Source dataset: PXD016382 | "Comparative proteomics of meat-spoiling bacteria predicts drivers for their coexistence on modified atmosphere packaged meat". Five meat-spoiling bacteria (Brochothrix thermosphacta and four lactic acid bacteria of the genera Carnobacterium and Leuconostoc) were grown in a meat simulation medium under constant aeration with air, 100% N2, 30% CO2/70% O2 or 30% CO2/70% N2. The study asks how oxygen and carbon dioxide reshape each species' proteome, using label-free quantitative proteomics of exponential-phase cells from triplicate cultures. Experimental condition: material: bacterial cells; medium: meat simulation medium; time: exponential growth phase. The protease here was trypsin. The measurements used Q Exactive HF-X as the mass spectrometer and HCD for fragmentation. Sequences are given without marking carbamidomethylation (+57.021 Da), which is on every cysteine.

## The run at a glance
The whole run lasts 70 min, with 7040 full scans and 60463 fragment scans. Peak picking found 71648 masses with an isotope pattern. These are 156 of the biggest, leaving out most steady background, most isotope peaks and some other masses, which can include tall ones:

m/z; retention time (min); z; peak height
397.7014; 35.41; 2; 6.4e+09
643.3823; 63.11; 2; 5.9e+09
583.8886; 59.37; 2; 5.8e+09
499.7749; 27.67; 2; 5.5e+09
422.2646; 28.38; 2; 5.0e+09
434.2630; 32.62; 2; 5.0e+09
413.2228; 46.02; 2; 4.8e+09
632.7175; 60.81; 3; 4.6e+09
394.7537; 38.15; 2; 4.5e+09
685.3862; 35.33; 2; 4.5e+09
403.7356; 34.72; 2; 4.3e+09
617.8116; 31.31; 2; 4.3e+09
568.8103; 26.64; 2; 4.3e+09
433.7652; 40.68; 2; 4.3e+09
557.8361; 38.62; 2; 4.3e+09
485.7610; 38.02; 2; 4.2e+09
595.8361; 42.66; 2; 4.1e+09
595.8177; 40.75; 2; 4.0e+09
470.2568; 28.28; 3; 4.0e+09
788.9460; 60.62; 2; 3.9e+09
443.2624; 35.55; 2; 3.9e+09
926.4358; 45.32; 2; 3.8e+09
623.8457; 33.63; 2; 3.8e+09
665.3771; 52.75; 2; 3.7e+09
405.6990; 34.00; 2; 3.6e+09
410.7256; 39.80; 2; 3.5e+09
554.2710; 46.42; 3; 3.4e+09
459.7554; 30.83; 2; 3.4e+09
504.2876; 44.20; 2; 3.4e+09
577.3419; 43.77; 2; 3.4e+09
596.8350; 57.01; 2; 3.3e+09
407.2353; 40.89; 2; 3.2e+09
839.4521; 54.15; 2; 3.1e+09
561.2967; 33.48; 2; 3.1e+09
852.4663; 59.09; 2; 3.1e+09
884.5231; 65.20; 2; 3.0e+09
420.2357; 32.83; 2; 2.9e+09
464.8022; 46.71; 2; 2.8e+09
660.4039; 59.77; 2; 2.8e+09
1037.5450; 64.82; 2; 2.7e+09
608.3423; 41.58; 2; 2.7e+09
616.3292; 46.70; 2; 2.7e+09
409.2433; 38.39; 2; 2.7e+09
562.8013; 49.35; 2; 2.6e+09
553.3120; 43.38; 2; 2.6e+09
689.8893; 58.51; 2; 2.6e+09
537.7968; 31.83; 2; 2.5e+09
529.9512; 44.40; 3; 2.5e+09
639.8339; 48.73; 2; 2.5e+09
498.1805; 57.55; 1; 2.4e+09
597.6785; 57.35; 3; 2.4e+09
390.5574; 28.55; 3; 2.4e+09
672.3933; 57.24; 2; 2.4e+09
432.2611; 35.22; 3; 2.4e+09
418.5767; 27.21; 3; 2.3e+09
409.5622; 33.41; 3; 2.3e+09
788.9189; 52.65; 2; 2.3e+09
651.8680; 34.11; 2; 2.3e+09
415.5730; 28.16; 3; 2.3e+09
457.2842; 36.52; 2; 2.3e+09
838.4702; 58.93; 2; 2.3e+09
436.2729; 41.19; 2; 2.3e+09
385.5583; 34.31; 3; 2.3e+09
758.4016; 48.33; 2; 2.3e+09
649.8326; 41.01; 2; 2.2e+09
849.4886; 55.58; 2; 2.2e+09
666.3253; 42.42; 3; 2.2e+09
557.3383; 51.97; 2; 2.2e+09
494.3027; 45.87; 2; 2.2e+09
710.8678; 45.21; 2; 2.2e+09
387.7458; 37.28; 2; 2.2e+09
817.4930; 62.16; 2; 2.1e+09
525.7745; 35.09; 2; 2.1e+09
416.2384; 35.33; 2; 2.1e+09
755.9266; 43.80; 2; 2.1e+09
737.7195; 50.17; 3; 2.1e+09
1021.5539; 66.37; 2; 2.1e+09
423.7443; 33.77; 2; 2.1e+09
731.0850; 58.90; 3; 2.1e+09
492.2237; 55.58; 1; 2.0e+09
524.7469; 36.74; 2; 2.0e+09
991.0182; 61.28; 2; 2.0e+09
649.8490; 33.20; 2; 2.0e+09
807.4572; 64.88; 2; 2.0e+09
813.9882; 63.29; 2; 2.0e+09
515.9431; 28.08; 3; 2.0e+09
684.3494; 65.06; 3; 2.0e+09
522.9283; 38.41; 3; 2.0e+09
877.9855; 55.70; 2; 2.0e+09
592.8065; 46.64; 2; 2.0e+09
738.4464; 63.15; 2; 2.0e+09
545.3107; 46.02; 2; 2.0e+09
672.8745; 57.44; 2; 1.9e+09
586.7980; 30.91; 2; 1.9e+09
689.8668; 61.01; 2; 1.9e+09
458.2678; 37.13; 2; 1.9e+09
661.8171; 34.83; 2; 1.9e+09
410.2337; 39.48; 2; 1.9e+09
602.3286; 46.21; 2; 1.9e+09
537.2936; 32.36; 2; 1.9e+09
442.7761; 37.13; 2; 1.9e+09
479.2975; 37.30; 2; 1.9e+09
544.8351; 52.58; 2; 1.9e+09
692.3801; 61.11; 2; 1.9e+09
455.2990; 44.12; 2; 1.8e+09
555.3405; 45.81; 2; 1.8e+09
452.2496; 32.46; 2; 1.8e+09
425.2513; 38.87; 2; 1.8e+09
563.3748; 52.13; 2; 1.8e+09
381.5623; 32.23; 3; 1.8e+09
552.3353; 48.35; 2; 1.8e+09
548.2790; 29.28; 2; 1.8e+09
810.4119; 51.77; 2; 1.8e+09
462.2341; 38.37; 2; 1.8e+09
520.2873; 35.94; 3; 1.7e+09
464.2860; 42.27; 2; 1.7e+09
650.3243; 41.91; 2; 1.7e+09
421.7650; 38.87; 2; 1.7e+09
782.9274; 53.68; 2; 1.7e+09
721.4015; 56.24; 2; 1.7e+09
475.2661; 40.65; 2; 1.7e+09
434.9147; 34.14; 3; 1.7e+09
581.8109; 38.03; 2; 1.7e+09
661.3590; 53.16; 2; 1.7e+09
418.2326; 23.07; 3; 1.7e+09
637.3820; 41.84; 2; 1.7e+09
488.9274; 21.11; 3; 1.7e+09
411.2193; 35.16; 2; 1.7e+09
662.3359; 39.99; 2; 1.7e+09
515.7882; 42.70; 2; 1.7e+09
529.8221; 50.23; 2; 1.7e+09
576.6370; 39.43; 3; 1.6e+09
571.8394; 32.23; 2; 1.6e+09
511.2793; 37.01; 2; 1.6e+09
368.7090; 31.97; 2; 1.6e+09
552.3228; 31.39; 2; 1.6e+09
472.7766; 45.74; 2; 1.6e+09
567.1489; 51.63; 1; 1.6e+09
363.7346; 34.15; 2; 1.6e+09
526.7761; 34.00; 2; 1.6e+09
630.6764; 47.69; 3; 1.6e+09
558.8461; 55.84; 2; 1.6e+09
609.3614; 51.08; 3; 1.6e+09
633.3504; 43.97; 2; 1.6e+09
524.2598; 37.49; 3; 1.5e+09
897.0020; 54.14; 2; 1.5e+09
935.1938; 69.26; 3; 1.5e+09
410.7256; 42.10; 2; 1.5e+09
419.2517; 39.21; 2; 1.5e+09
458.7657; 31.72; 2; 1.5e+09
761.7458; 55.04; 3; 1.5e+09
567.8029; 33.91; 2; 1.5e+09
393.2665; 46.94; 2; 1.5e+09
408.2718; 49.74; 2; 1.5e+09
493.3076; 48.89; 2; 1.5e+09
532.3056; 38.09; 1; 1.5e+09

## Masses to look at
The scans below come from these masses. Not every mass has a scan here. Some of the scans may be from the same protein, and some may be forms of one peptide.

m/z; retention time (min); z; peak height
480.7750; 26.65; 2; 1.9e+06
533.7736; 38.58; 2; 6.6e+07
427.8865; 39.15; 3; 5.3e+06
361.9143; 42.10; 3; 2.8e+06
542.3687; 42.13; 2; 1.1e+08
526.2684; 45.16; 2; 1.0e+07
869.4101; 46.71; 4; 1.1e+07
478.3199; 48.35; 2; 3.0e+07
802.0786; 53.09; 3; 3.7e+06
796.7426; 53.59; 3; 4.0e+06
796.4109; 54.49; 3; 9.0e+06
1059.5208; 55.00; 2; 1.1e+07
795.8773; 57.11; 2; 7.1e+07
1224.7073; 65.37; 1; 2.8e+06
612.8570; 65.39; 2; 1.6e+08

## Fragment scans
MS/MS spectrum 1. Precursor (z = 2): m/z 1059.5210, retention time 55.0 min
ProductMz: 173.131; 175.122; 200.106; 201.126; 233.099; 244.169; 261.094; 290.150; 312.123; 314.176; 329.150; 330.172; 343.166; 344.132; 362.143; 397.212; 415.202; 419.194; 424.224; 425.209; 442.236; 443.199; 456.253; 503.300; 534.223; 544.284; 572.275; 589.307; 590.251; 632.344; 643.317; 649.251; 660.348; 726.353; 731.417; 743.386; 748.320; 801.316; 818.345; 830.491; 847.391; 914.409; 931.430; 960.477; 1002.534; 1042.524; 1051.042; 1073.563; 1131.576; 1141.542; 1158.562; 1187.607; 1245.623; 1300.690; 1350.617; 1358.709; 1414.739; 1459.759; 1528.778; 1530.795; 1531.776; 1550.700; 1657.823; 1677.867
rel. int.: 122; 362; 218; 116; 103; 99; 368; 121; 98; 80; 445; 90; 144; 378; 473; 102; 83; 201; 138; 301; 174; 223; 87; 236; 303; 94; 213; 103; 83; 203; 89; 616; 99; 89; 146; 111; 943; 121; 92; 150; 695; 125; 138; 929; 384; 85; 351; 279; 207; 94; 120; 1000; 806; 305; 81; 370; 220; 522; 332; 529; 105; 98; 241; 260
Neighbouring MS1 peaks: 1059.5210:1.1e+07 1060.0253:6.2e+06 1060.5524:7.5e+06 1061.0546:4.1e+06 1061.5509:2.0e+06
Peak labels:
mz,ion
175.122,y1
290.150,y2
419.194,y3
534.223,y4
649.251,y5
748.320,y6
847.391,y7
960.477,y8
1073.563,y9
1187.607,y10
1300.690,y11
1414.739,y12
1528.778,y13
1657.823,y14
261.094,b2
362.143,b3
818.345,b7
931.430,b8
1158.562,b10
344.132,b3-H2O
443.199,b4-H2O
801.316,b7-NH3
914.409,b8-NH3
1141.542,b10-NH3
233.099,a2
173.131,TV-CO internal
201.126,TV internal
314.176,VVD internal
330.172,ETV internal
343.166,VEN internal
Shortlist:
- METVENNINILVVDDEDR 0.99
Protein: Two-component response regulator (resD, A0A2X0RMS0)
Probably co-isolated: QAELFATINEGDVVEGTVAR/2 at m/z 1060.05, with b2 200.106, b3 329.150, b4 442.236, y5 503.300, b5 589.307, y6 632.344, b6 660.348, y7 731.417, y10 1002.534, y11 1131.576, y12 1245.623, y13 1358.709, y14 1459.759, y15 1530.795, y16 1677.867

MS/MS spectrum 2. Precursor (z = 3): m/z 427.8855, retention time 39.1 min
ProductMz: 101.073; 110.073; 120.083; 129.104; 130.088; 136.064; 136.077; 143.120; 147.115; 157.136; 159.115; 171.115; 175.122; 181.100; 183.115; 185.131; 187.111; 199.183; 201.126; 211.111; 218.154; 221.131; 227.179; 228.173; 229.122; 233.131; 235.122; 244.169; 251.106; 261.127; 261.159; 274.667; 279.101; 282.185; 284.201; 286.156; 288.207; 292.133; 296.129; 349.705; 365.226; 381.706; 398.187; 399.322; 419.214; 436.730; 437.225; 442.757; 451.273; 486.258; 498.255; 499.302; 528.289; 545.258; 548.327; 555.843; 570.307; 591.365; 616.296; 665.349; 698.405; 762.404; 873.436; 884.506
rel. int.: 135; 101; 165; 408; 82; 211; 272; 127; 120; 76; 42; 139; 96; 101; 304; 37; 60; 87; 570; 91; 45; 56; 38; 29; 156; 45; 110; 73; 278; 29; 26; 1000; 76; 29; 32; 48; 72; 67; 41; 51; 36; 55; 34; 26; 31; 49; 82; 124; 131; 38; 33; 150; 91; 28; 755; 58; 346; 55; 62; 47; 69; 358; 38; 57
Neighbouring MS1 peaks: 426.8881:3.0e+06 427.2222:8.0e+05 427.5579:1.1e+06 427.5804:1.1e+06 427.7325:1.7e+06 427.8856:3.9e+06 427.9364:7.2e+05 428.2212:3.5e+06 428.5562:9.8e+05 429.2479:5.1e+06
Peak labels:
mz,ion
147.115,y1
218.154,y2
365.226,y3
183.115,y3^2
528.289,y4
665.349,y5
762.404,y6
381.706,y6^2
229.122,b2
129.104,y1-H2O
130.088,y1-NH3
873.436,y7-NH3
437.225,y7-NH3^2
211.111,b2-H2O
201.126,a2
398.187,PHY internal
545.258,PHYF internal
616.296,PHYFA internal
101.073,Q immonium
110.073,H immonium
120.083,F immonium
136.077,Y immonium
Shortlist:
- LDYQPHYFAK 0.99
Protein: Putative ribose operon repressor (BTBSAS_100083, A0A2X0QCY1)
Probably co-isolated: VAILSVKPGSGPR/3 at m/z 427.60, with b2 171.115, y1 175.122, b3 284.201, y6 570.307, y7 698.405, y9 884.506

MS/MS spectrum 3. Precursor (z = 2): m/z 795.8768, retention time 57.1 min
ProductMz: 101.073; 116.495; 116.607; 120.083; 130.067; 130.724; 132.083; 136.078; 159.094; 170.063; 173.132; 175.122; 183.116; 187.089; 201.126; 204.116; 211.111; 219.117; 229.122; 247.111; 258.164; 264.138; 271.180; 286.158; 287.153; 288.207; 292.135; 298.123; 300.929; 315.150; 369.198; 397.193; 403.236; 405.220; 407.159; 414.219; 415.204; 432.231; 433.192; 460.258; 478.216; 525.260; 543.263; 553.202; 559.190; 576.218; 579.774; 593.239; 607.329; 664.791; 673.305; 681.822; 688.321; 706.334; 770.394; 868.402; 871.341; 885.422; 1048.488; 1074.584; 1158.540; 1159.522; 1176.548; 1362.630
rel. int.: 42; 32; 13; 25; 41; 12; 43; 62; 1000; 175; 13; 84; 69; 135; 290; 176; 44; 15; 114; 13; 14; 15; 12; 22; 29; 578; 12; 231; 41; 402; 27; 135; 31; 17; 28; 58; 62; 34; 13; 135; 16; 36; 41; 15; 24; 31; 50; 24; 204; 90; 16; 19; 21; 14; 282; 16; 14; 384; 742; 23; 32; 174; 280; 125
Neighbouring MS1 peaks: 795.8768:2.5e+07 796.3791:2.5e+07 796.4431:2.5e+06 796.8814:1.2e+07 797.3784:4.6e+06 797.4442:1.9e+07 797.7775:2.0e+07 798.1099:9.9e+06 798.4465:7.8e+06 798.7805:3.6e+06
Peak labels:
mz,ion
175.122,y1
288.207,y2
403.236,y3
460.258,y4
607.329,y5
770.394,y6
885.422,y7
1048.488,y8
1176.548,y9
1362.630,y10
681.822,y10^2
229.122,b2
415.204,b3
543.263,b4
706.334,b5
271.180,y2-NH3
868.402,y7-NH3
1158.540,y9-H2O
1159.522,y9-NH3
579.774,y9-H2O^2
673.305,y10-NH3^2
211.111,b2-H2O
397.193,b3-H2O
688.321,b5-H2O
201.126,a2
258.164,VW-CO internal
264.138,QY-CO internal
286.158,VW internal
287.153,WQ-CO internal
292.135,QY internal
315.150,WQ internal
407.159,QYD internal
414.219,VWQ internal
478.216,WQY internal
101.073,Q immonium
120.083,F immonium
136.078,Y immonium
159.094,W immonium
Shortlist:
- EVWQYDYFGDLR 0.99
Protein: Two-component response regulator (resD, A0A2X0RMS0)

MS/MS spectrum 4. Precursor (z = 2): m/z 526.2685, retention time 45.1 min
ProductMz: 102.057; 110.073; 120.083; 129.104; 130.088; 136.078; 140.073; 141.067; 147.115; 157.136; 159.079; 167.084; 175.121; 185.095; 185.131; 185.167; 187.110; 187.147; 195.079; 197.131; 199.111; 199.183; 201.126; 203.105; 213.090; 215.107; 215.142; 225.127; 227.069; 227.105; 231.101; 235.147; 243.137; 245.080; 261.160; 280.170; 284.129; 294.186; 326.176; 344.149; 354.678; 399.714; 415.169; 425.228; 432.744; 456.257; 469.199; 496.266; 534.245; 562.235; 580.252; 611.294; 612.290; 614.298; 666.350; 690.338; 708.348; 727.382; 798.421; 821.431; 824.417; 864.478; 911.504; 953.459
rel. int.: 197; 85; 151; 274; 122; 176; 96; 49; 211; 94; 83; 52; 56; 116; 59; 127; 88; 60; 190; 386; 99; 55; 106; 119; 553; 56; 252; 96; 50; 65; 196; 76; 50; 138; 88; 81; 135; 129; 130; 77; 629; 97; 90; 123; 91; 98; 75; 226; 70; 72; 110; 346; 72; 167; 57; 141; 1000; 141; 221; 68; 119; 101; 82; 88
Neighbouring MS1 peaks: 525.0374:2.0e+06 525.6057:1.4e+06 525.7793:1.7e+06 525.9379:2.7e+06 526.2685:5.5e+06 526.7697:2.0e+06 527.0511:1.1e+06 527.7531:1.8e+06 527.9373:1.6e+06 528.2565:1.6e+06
Peak labels:
mz,ion
147.115,y1
294.186,y2
425.228,y3
496.266,y4
611.294,y5
708.348,y6
354.678,y6^2
821.431,y7
231.101,b2
129.104,y1-H2O
130.088,y1-NH3
213.090,b2-H2O
326.176,b3-H2O
102.057,a1
203.105,a2
187.147,TL-CO internal
197.131,TL-H2O internal
215.142,TL internal
284.129,PN(+0.98)A internal
415.169,PN(+0.98)AM internal
120.083,F immonium
Shortlist:
- ETLPN(+0.98)AMFK 0.99
Protein: Translation initiation factor IF-1 (infA, A0A1D2KUH5)

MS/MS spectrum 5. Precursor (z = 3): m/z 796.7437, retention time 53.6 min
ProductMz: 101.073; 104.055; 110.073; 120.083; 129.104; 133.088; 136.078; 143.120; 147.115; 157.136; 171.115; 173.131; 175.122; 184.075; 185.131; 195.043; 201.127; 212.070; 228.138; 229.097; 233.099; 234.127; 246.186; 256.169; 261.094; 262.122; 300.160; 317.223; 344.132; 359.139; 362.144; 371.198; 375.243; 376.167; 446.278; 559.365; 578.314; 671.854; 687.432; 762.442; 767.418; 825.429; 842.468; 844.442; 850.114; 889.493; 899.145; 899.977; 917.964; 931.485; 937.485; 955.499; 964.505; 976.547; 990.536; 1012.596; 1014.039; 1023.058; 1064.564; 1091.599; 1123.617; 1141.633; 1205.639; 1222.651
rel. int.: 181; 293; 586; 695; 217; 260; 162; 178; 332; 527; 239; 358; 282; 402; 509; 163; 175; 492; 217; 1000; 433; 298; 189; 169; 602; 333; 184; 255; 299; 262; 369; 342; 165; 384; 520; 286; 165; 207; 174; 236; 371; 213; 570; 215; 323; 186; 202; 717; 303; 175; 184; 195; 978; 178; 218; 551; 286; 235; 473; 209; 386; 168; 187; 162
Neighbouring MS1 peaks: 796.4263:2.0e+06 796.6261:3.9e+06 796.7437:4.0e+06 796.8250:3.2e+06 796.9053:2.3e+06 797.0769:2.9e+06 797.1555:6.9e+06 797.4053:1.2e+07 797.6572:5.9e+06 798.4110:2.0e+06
Relative to scan 1, this peptide measures about 270.18 Da heavier. Recurring here: that scan's b2, b3 and y1.
Peak labels:
mz,ion
175.122,y1
842.468,y14^2
899.977,y15^2
964.505,y16^2
1014.039,y17^2
1064.564,y18^2
261.094,b2
362.144,b3
955.499,y16-H2O^2
344.132,b3-H2O
233.099,a2
104.055,M immonium
Shortlist:
- METVEN(+0.98)NINILVVDDEDRIR 0.85
- none of these 0.15
Protein: Two-component response regulator (resD, A0A2X0RMS0)

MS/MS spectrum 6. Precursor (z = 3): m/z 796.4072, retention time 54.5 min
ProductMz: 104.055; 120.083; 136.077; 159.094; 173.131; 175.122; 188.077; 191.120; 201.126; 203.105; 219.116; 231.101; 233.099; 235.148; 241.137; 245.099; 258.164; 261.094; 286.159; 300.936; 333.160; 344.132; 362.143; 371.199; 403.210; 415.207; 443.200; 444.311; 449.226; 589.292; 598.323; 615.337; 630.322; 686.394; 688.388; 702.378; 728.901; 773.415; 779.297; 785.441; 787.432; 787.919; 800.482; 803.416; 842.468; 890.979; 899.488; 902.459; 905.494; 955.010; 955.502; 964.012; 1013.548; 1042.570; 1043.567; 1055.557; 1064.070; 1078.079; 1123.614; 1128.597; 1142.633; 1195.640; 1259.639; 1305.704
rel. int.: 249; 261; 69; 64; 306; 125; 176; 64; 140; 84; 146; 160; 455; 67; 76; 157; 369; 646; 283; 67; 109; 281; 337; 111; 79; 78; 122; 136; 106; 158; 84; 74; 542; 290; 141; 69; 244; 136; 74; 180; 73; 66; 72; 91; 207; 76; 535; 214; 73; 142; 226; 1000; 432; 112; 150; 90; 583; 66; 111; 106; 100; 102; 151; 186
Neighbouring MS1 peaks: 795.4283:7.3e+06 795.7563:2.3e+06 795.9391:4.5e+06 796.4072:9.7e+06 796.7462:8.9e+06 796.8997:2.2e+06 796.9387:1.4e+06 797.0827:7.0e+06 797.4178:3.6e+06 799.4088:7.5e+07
Relative to scan 5, the neutral mass is about 1.01 Da lighter. Shared peaks include scan 5's b2, b3, y1 and y14^2. Shifted by that mass, divided by the ion's charge: scan 5's y15^2 to 899.488, y16^2 to 964.012, y17^2 to 1013.548, y18^2 to 1064.070.
Peak labels:
mz,ion
175.122,y1
444.311,y3
688.388,y5
803.416,y6
615.337,y10^2
728.901,y12^2
785.441,y13^2
842.468,y14^2
899.488,y15^2
964.012,y16^2
1013.548,y17^2
1064.070,y18^2
1128.597,y19^2
261.094,b2
362.143,b3
890.979,y15-NH3^2
955.010,y16-H2O^2
955.502,y16-NH3^2
1055.557,y18-NH3^2
344.132,b3-H2O
443.200,b4-H2O
233.099,a2
173.131,TV-CO internal
201.126,TV internal
203.105,ET-CO internal
231.101,ET internal
104.055,M immonium
Shortlist:
- METVENNINILVVDDEDRIR 0.90
Protein: Two-component response regulator (resD, A0A2X0RMS0)
Probably co-isolated: FANPM(+15.99)IEALWNNR/2 at m/z 796.40, with b2 219.116, b3 333.160, y3 403.210, y4 589.292, y5 702.378, y6 773.415, y7 902.459, y10 1259.639

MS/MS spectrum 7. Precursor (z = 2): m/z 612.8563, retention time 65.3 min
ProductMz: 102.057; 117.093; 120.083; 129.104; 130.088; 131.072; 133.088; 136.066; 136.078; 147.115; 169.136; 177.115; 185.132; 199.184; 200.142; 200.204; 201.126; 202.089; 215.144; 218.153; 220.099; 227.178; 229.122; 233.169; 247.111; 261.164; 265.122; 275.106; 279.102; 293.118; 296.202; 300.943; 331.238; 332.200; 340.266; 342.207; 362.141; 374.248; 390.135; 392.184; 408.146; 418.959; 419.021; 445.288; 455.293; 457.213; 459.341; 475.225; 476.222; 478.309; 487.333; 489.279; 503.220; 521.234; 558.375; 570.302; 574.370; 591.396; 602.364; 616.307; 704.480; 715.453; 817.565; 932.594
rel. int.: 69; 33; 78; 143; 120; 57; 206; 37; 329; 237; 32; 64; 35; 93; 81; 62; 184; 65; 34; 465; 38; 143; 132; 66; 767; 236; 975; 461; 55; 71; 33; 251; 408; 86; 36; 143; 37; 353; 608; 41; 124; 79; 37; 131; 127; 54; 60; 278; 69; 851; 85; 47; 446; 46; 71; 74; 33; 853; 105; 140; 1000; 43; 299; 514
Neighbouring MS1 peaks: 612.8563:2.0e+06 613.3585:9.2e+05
Peak labels:
mz,ion
147.115,y1
218.153,y2
331.238,y3
478.309,y4
591.396,y5
296.202,y5^2
704.480,y6
817.565,y7
932.594,y8
293.118,b2
408.146,b3
521.234,b4
129.104,y1-H2O
130.088,y1-NH3
200.142,y2-H2O
201.126,y2-NH3
574.370,y5-NH3
275.106,b2-H2O
390.135,b3-H2O
503.220,b4-H2O
616.307,b5-H2O
102.057,a1
265.122,a2
185.132,LA internal
199.184,LL-CO internal
227.178,LL internal
229.122,DL internal
233.169,IF-CO internal
261.164,IF internal
279.102,YD internal
332.200,FLA internal
340.266,LLI internal
342.207,DLL internal
374.248,LIF internal
392.184,YDL internal
445.288,IFLA internal
455.293,DLLI internal
487.333,LLIF internal
120.083,F immonium
136.078,Y immonium
Shortlist:
- EYDLLIFLAK 0.99
Protein: Two-component response regulator (resD, A0A2X0RMS0)

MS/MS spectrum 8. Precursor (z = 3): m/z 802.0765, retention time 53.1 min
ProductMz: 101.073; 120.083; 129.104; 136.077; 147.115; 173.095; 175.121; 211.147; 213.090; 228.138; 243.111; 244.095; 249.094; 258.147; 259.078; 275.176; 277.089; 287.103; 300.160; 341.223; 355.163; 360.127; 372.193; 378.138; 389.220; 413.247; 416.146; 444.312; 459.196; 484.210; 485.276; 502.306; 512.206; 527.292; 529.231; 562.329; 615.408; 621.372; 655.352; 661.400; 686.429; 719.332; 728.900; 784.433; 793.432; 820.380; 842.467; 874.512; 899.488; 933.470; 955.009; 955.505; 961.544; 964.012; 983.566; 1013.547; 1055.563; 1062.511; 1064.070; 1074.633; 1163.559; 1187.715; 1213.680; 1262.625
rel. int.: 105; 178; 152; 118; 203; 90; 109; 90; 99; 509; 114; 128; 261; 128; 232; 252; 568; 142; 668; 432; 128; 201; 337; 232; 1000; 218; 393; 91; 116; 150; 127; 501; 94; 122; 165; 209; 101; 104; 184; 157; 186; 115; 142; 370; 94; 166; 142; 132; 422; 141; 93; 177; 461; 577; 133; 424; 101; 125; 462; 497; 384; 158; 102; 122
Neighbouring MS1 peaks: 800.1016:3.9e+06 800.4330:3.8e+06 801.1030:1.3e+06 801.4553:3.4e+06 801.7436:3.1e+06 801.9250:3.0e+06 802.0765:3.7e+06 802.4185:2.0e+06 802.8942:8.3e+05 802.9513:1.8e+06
Peak labels:
mz,ion
175.121,y1
444.312,y3
728.900,y12^2
842.467,y14^2
899.488,y15^2
964.012,y16^2
1013.547,y17^2
1064.070,y18^2
277.089,b2
378.138,b3
955.009,y16-H2O^2
955.505,y16-NH3^2
1055.563,y18-NH3^2
213.090,b2-CH4SO
259.078,b2-H2O
360.127,b3-H2O
459.196,b4-H2O
249.094,a2
341.223,INI internal
Shortlist:
- M(+15.99)ETVENNINILVVDDEDRIR picked at isotope +1 0.90
Protein: Two-component response regulator (resD, A0A2X0RMS0)

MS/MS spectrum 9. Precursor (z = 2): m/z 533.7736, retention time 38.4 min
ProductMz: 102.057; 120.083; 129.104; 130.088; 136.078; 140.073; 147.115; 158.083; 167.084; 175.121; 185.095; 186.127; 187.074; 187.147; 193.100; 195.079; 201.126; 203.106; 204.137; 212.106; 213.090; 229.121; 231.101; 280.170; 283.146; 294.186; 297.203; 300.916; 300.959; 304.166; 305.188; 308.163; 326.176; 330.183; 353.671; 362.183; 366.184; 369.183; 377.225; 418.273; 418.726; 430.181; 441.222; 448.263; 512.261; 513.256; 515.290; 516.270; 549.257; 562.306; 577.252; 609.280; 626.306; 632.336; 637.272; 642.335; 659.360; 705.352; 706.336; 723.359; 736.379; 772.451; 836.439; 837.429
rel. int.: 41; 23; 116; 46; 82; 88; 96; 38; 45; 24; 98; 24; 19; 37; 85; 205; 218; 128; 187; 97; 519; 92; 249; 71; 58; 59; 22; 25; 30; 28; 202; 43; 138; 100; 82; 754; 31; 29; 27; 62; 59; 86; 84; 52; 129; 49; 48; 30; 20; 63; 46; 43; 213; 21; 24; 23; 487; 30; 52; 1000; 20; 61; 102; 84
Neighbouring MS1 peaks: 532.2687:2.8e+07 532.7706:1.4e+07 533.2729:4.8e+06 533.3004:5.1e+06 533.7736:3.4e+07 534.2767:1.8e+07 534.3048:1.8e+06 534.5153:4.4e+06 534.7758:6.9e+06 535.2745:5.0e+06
Relative to scan 4, the neutral mass is about 15.01 Da heavier. Shared peaks include that scan's b2, y1 and y2. Shifted by that mass, divided by the ion's charge: that scan's y5 to 626.306, y6 to 723.359, y6^2 to 362.183, y7 to 836.439.
Peak labels:
mz,ion
147.115,y1
294.186,y2
441.222,y3
512.261,y4
626.306,y5
723.359,y6
362.183,y6^2
836.439,y7
418.726,y7^2
231.101,b2
129.104,y1-H2O
130.088,y1-NH3
377.225,y3-CH4SO
448.263,y4-CH4SO
562.306,y5-CH4SO
609.280,y5-NH3
659.360,y6-CH4SO
706.336,y6-NH3
330.183,y6-CH4SO^2
353.671,y6-NH3^2
772.451,y7-CH4SO
213.090,b2-H2O
326.176,b3-H2O
102.057,a1
203.106,a2
212.106,PN internal
283.146,PNA internal
430.181,PNAM(+15.99) internal
577.252,PNAM(+15.99)F internal
120.083,F immonium
Shortlist:
- ETLPNAM(+15.99)FK 0.99
Protein: Translation initiation factor IF-1 (infA, A0A1D2KUH5)

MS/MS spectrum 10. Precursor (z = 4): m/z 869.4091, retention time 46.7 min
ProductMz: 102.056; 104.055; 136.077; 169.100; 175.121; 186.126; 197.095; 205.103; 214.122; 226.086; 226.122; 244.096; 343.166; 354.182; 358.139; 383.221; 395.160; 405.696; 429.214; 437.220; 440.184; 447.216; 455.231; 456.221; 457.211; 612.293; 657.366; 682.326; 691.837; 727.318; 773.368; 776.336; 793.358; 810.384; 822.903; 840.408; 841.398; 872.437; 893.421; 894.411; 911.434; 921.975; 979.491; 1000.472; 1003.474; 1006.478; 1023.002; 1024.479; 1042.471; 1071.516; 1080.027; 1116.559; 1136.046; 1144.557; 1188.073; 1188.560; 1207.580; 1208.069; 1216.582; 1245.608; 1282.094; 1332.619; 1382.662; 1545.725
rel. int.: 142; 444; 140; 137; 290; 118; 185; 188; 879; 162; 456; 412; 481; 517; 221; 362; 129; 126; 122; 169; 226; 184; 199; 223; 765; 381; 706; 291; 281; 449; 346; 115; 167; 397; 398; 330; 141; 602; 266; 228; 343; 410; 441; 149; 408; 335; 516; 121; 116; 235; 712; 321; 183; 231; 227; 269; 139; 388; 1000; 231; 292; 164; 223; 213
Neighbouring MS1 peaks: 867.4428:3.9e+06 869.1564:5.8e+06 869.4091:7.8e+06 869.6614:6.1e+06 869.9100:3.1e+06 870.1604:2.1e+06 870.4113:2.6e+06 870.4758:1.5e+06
Peak labels:
mz,ion
175.121,y1
383.221,y3
612.293,y5
727.318,y6
840.408,y7
1003.474,y8
1116.559,y9
1245.608,y10
1382.662,y11
691.837,y11^2
1545.725,y12
773.368,y12^2
822.903,y13^2
872.437,y14^2
921.975,y15^2
979.491,y16^2
1023.002,y17^2
1080.027,y18^2
1144.557,y19^2
1188.073,y20^2
1216.582,y21^2
1282.094,y22^2
1332.619,y23^2
1006.478,y26^3
214.122,b2
343.166,b3
457.211,b4
682.326,b6
810.384,b7
911.434,b8
1042.471,b9
1071.516,y18-NH3^2
1136.046,y19-NH3^2
1207.580,y21-H2O^2
1208.069,y21-NH3^2
197.095,b2-NH3
440.184,b4-NH3
793.358,b7-NH3
893.421,b8-H2O
894.411,b8-NH3
186.126,a2
429.214,a4
226.086,NE-H2O internal
226.122,PQ internal
244.096,NE internal
354.182,PQQ internal
358.139,NEN internal
455.231,PQQT internal
102.056,E immonium
104.055,M immonium
136.077,Y immonium
Shortlist:
- VNENPQQTMGSENSDVVVYHELYIDNDAHR picked at isotope +1 0.99
Protein: Two-component response regulator (resD, A0A2X0RMS0)

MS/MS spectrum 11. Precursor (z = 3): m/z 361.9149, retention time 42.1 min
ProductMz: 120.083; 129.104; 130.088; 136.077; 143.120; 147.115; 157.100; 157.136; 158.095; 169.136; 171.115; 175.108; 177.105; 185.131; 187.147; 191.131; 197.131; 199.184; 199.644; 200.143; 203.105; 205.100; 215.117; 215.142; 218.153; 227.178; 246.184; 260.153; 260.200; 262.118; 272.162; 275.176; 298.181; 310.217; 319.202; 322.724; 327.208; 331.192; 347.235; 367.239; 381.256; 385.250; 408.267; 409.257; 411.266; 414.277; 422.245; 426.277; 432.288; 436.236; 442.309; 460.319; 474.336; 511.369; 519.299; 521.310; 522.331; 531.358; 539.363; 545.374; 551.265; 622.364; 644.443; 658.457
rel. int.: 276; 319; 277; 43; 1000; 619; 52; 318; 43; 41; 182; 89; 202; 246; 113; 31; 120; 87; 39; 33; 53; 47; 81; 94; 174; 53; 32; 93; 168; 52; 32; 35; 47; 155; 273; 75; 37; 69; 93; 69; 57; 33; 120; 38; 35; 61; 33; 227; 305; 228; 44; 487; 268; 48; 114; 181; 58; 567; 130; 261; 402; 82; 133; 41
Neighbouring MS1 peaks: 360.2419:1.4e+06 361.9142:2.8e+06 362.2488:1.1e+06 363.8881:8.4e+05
Peak labels:
mz,ion
147.115,y1
218.153,y2
319.202,y3
432.288,y4
545.374,y5
658.457,y6
327.208,b3
426.277,b4
539.363,b5
129.104,y1-H2O
130.088,y1-NH3
200.143,y2-H2O
414.277,y4-H2O
408.267,b4-H2O
522.331,b5-NH3
511.369,a5
298.181,TPV internal
310.217,PVI internal
411.266,TPVI internal
Shortlist:
- KTPVILLTAK 0.99
Protein: Two-component response regulator (resD, A0A2X0RMS0)

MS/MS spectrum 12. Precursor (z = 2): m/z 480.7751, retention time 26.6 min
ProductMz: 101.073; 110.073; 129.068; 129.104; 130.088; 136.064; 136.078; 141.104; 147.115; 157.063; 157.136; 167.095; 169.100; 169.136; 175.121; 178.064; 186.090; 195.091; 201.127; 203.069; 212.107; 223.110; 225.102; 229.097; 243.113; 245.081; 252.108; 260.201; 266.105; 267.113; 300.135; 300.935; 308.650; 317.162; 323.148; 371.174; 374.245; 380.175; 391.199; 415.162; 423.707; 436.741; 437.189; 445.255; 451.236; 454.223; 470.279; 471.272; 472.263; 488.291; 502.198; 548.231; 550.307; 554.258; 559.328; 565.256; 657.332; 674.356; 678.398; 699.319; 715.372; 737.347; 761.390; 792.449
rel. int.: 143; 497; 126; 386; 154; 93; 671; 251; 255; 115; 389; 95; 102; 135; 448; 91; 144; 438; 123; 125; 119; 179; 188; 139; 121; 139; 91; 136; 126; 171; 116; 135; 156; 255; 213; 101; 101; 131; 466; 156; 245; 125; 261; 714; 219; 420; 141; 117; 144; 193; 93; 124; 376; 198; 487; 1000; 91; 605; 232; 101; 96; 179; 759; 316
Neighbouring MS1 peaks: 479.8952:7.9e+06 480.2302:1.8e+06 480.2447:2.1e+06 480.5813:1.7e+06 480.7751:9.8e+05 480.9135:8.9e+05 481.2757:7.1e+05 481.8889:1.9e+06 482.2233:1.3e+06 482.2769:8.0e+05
Peak labels:
mz,ion
175.121,y1
451.236,y3
550.307,y4
678.398,y5
792.449,y6
445.255,y7^2
169.100,b2
436.741,y7-NH3^2
141.104,a2
472.263,p-NH3^2
Shortlist:
- APNKVFER 0.95
Protein: Two-component response regulator (resD, A0A2X0RMS0)

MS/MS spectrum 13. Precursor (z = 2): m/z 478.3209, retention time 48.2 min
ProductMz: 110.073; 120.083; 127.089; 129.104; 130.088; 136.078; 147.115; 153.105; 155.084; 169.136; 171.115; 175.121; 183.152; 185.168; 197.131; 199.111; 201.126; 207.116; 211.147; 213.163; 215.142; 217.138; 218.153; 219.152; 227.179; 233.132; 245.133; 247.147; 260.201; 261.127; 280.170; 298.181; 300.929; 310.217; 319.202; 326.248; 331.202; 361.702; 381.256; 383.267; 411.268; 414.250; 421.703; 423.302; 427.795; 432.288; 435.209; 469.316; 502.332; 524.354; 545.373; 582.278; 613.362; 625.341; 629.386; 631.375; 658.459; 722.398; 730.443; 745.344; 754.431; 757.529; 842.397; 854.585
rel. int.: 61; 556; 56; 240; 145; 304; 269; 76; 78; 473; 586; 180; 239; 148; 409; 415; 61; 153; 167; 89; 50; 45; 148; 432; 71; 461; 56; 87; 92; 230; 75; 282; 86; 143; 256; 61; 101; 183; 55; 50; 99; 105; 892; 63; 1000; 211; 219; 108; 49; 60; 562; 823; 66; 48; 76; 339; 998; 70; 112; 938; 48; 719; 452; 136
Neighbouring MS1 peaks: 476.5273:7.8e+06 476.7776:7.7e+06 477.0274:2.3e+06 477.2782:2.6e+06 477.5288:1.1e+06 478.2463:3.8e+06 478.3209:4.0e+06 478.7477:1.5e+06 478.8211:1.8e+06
Against scan 11, the neutral mass is about 128.10 Da lighter. Recurring here: scan 11's y1, y2, y3, y4, y5 and y6. Shifted by that mass: scan 11's b3 to 199.111 (b2 here), b4 to 298.181 (b3 here), b5 to 411.268 (b4 here).
Peak labels:
mz,ion
147.115,y1
218.153,y2
319.202,y3
432.288,y4
545.373,y5
658.459,y6
757.529,y7
854.585,y8
427.795,y8^2
199.111,b2
298.181,b3
411.268,b4
524.354,b5
129.104,y1-H2O
130.088,y1-NH3
201.126,y2-NH3
280.170,b3-H2O
171.115,a2
469.316,p-H2O^2
310.217,PVI internal
326.248,VIL internal
423.302,PVIL internal
Shortlist:
- TPVILLTAK 0.99
Protein: Two-component response regulator (resD, A0A2X0RMS0)
Probably co-isolated: LPYFMER/2 at m/z 478.25, with y1 175.121, b2 211.147, y3 435.209, y4 582.278, y5 745.344, y6 842.397

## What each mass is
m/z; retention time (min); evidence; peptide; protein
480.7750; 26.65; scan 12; APNKVFER; resD
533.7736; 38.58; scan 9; ETLPNAM(+15.99)FK; infA
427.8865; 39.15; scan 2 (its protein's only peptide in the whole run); LDYQPHYFAK; Putative ribose operon repressor (A0A2X0QCY1) (rests on one peptide)
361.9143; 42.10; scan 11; KTPVILLTAK; resD
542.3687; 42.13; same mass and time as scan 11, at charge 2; KTPVILLTAK; resD
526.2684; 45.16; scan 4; ETLPN(+0.98)AMFK; infA
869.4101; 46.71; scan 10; VNENPQQTMGSENSDVVVYHELYIDNDAHR picked at isotope +1; resD
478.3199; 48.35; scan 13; TPVILLTAK; resD
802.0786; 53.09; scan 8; M(+15.99)ETVENNINILVVDDEDRIR picked at isotope +1; resD
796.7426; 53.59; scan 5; METVEN(+0.98)NINILVVDDEDRIR; resD
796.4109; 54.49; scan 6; METVENNINILVVDDEDRIR; resD
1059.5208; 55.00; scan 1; METVENNINILVVDDEDR; resD
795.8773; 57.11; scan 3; EVWQYDYFGDLR; resD
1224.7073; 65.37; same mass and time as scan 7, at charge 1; EYDLLIFLAK; resD
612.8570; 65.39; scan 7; EYDLLIFLAK; resD

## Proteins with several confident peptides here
- Scans 1, 3, 5, 6, 7, 8, 10, 11, 12 and 13: 8 peptides of Two-component response regulator (resD, A0A2X0RMS0). These scans cover residues 1-20, 78-87, 125-154, 168-185 and 191-202 of its 240 residues.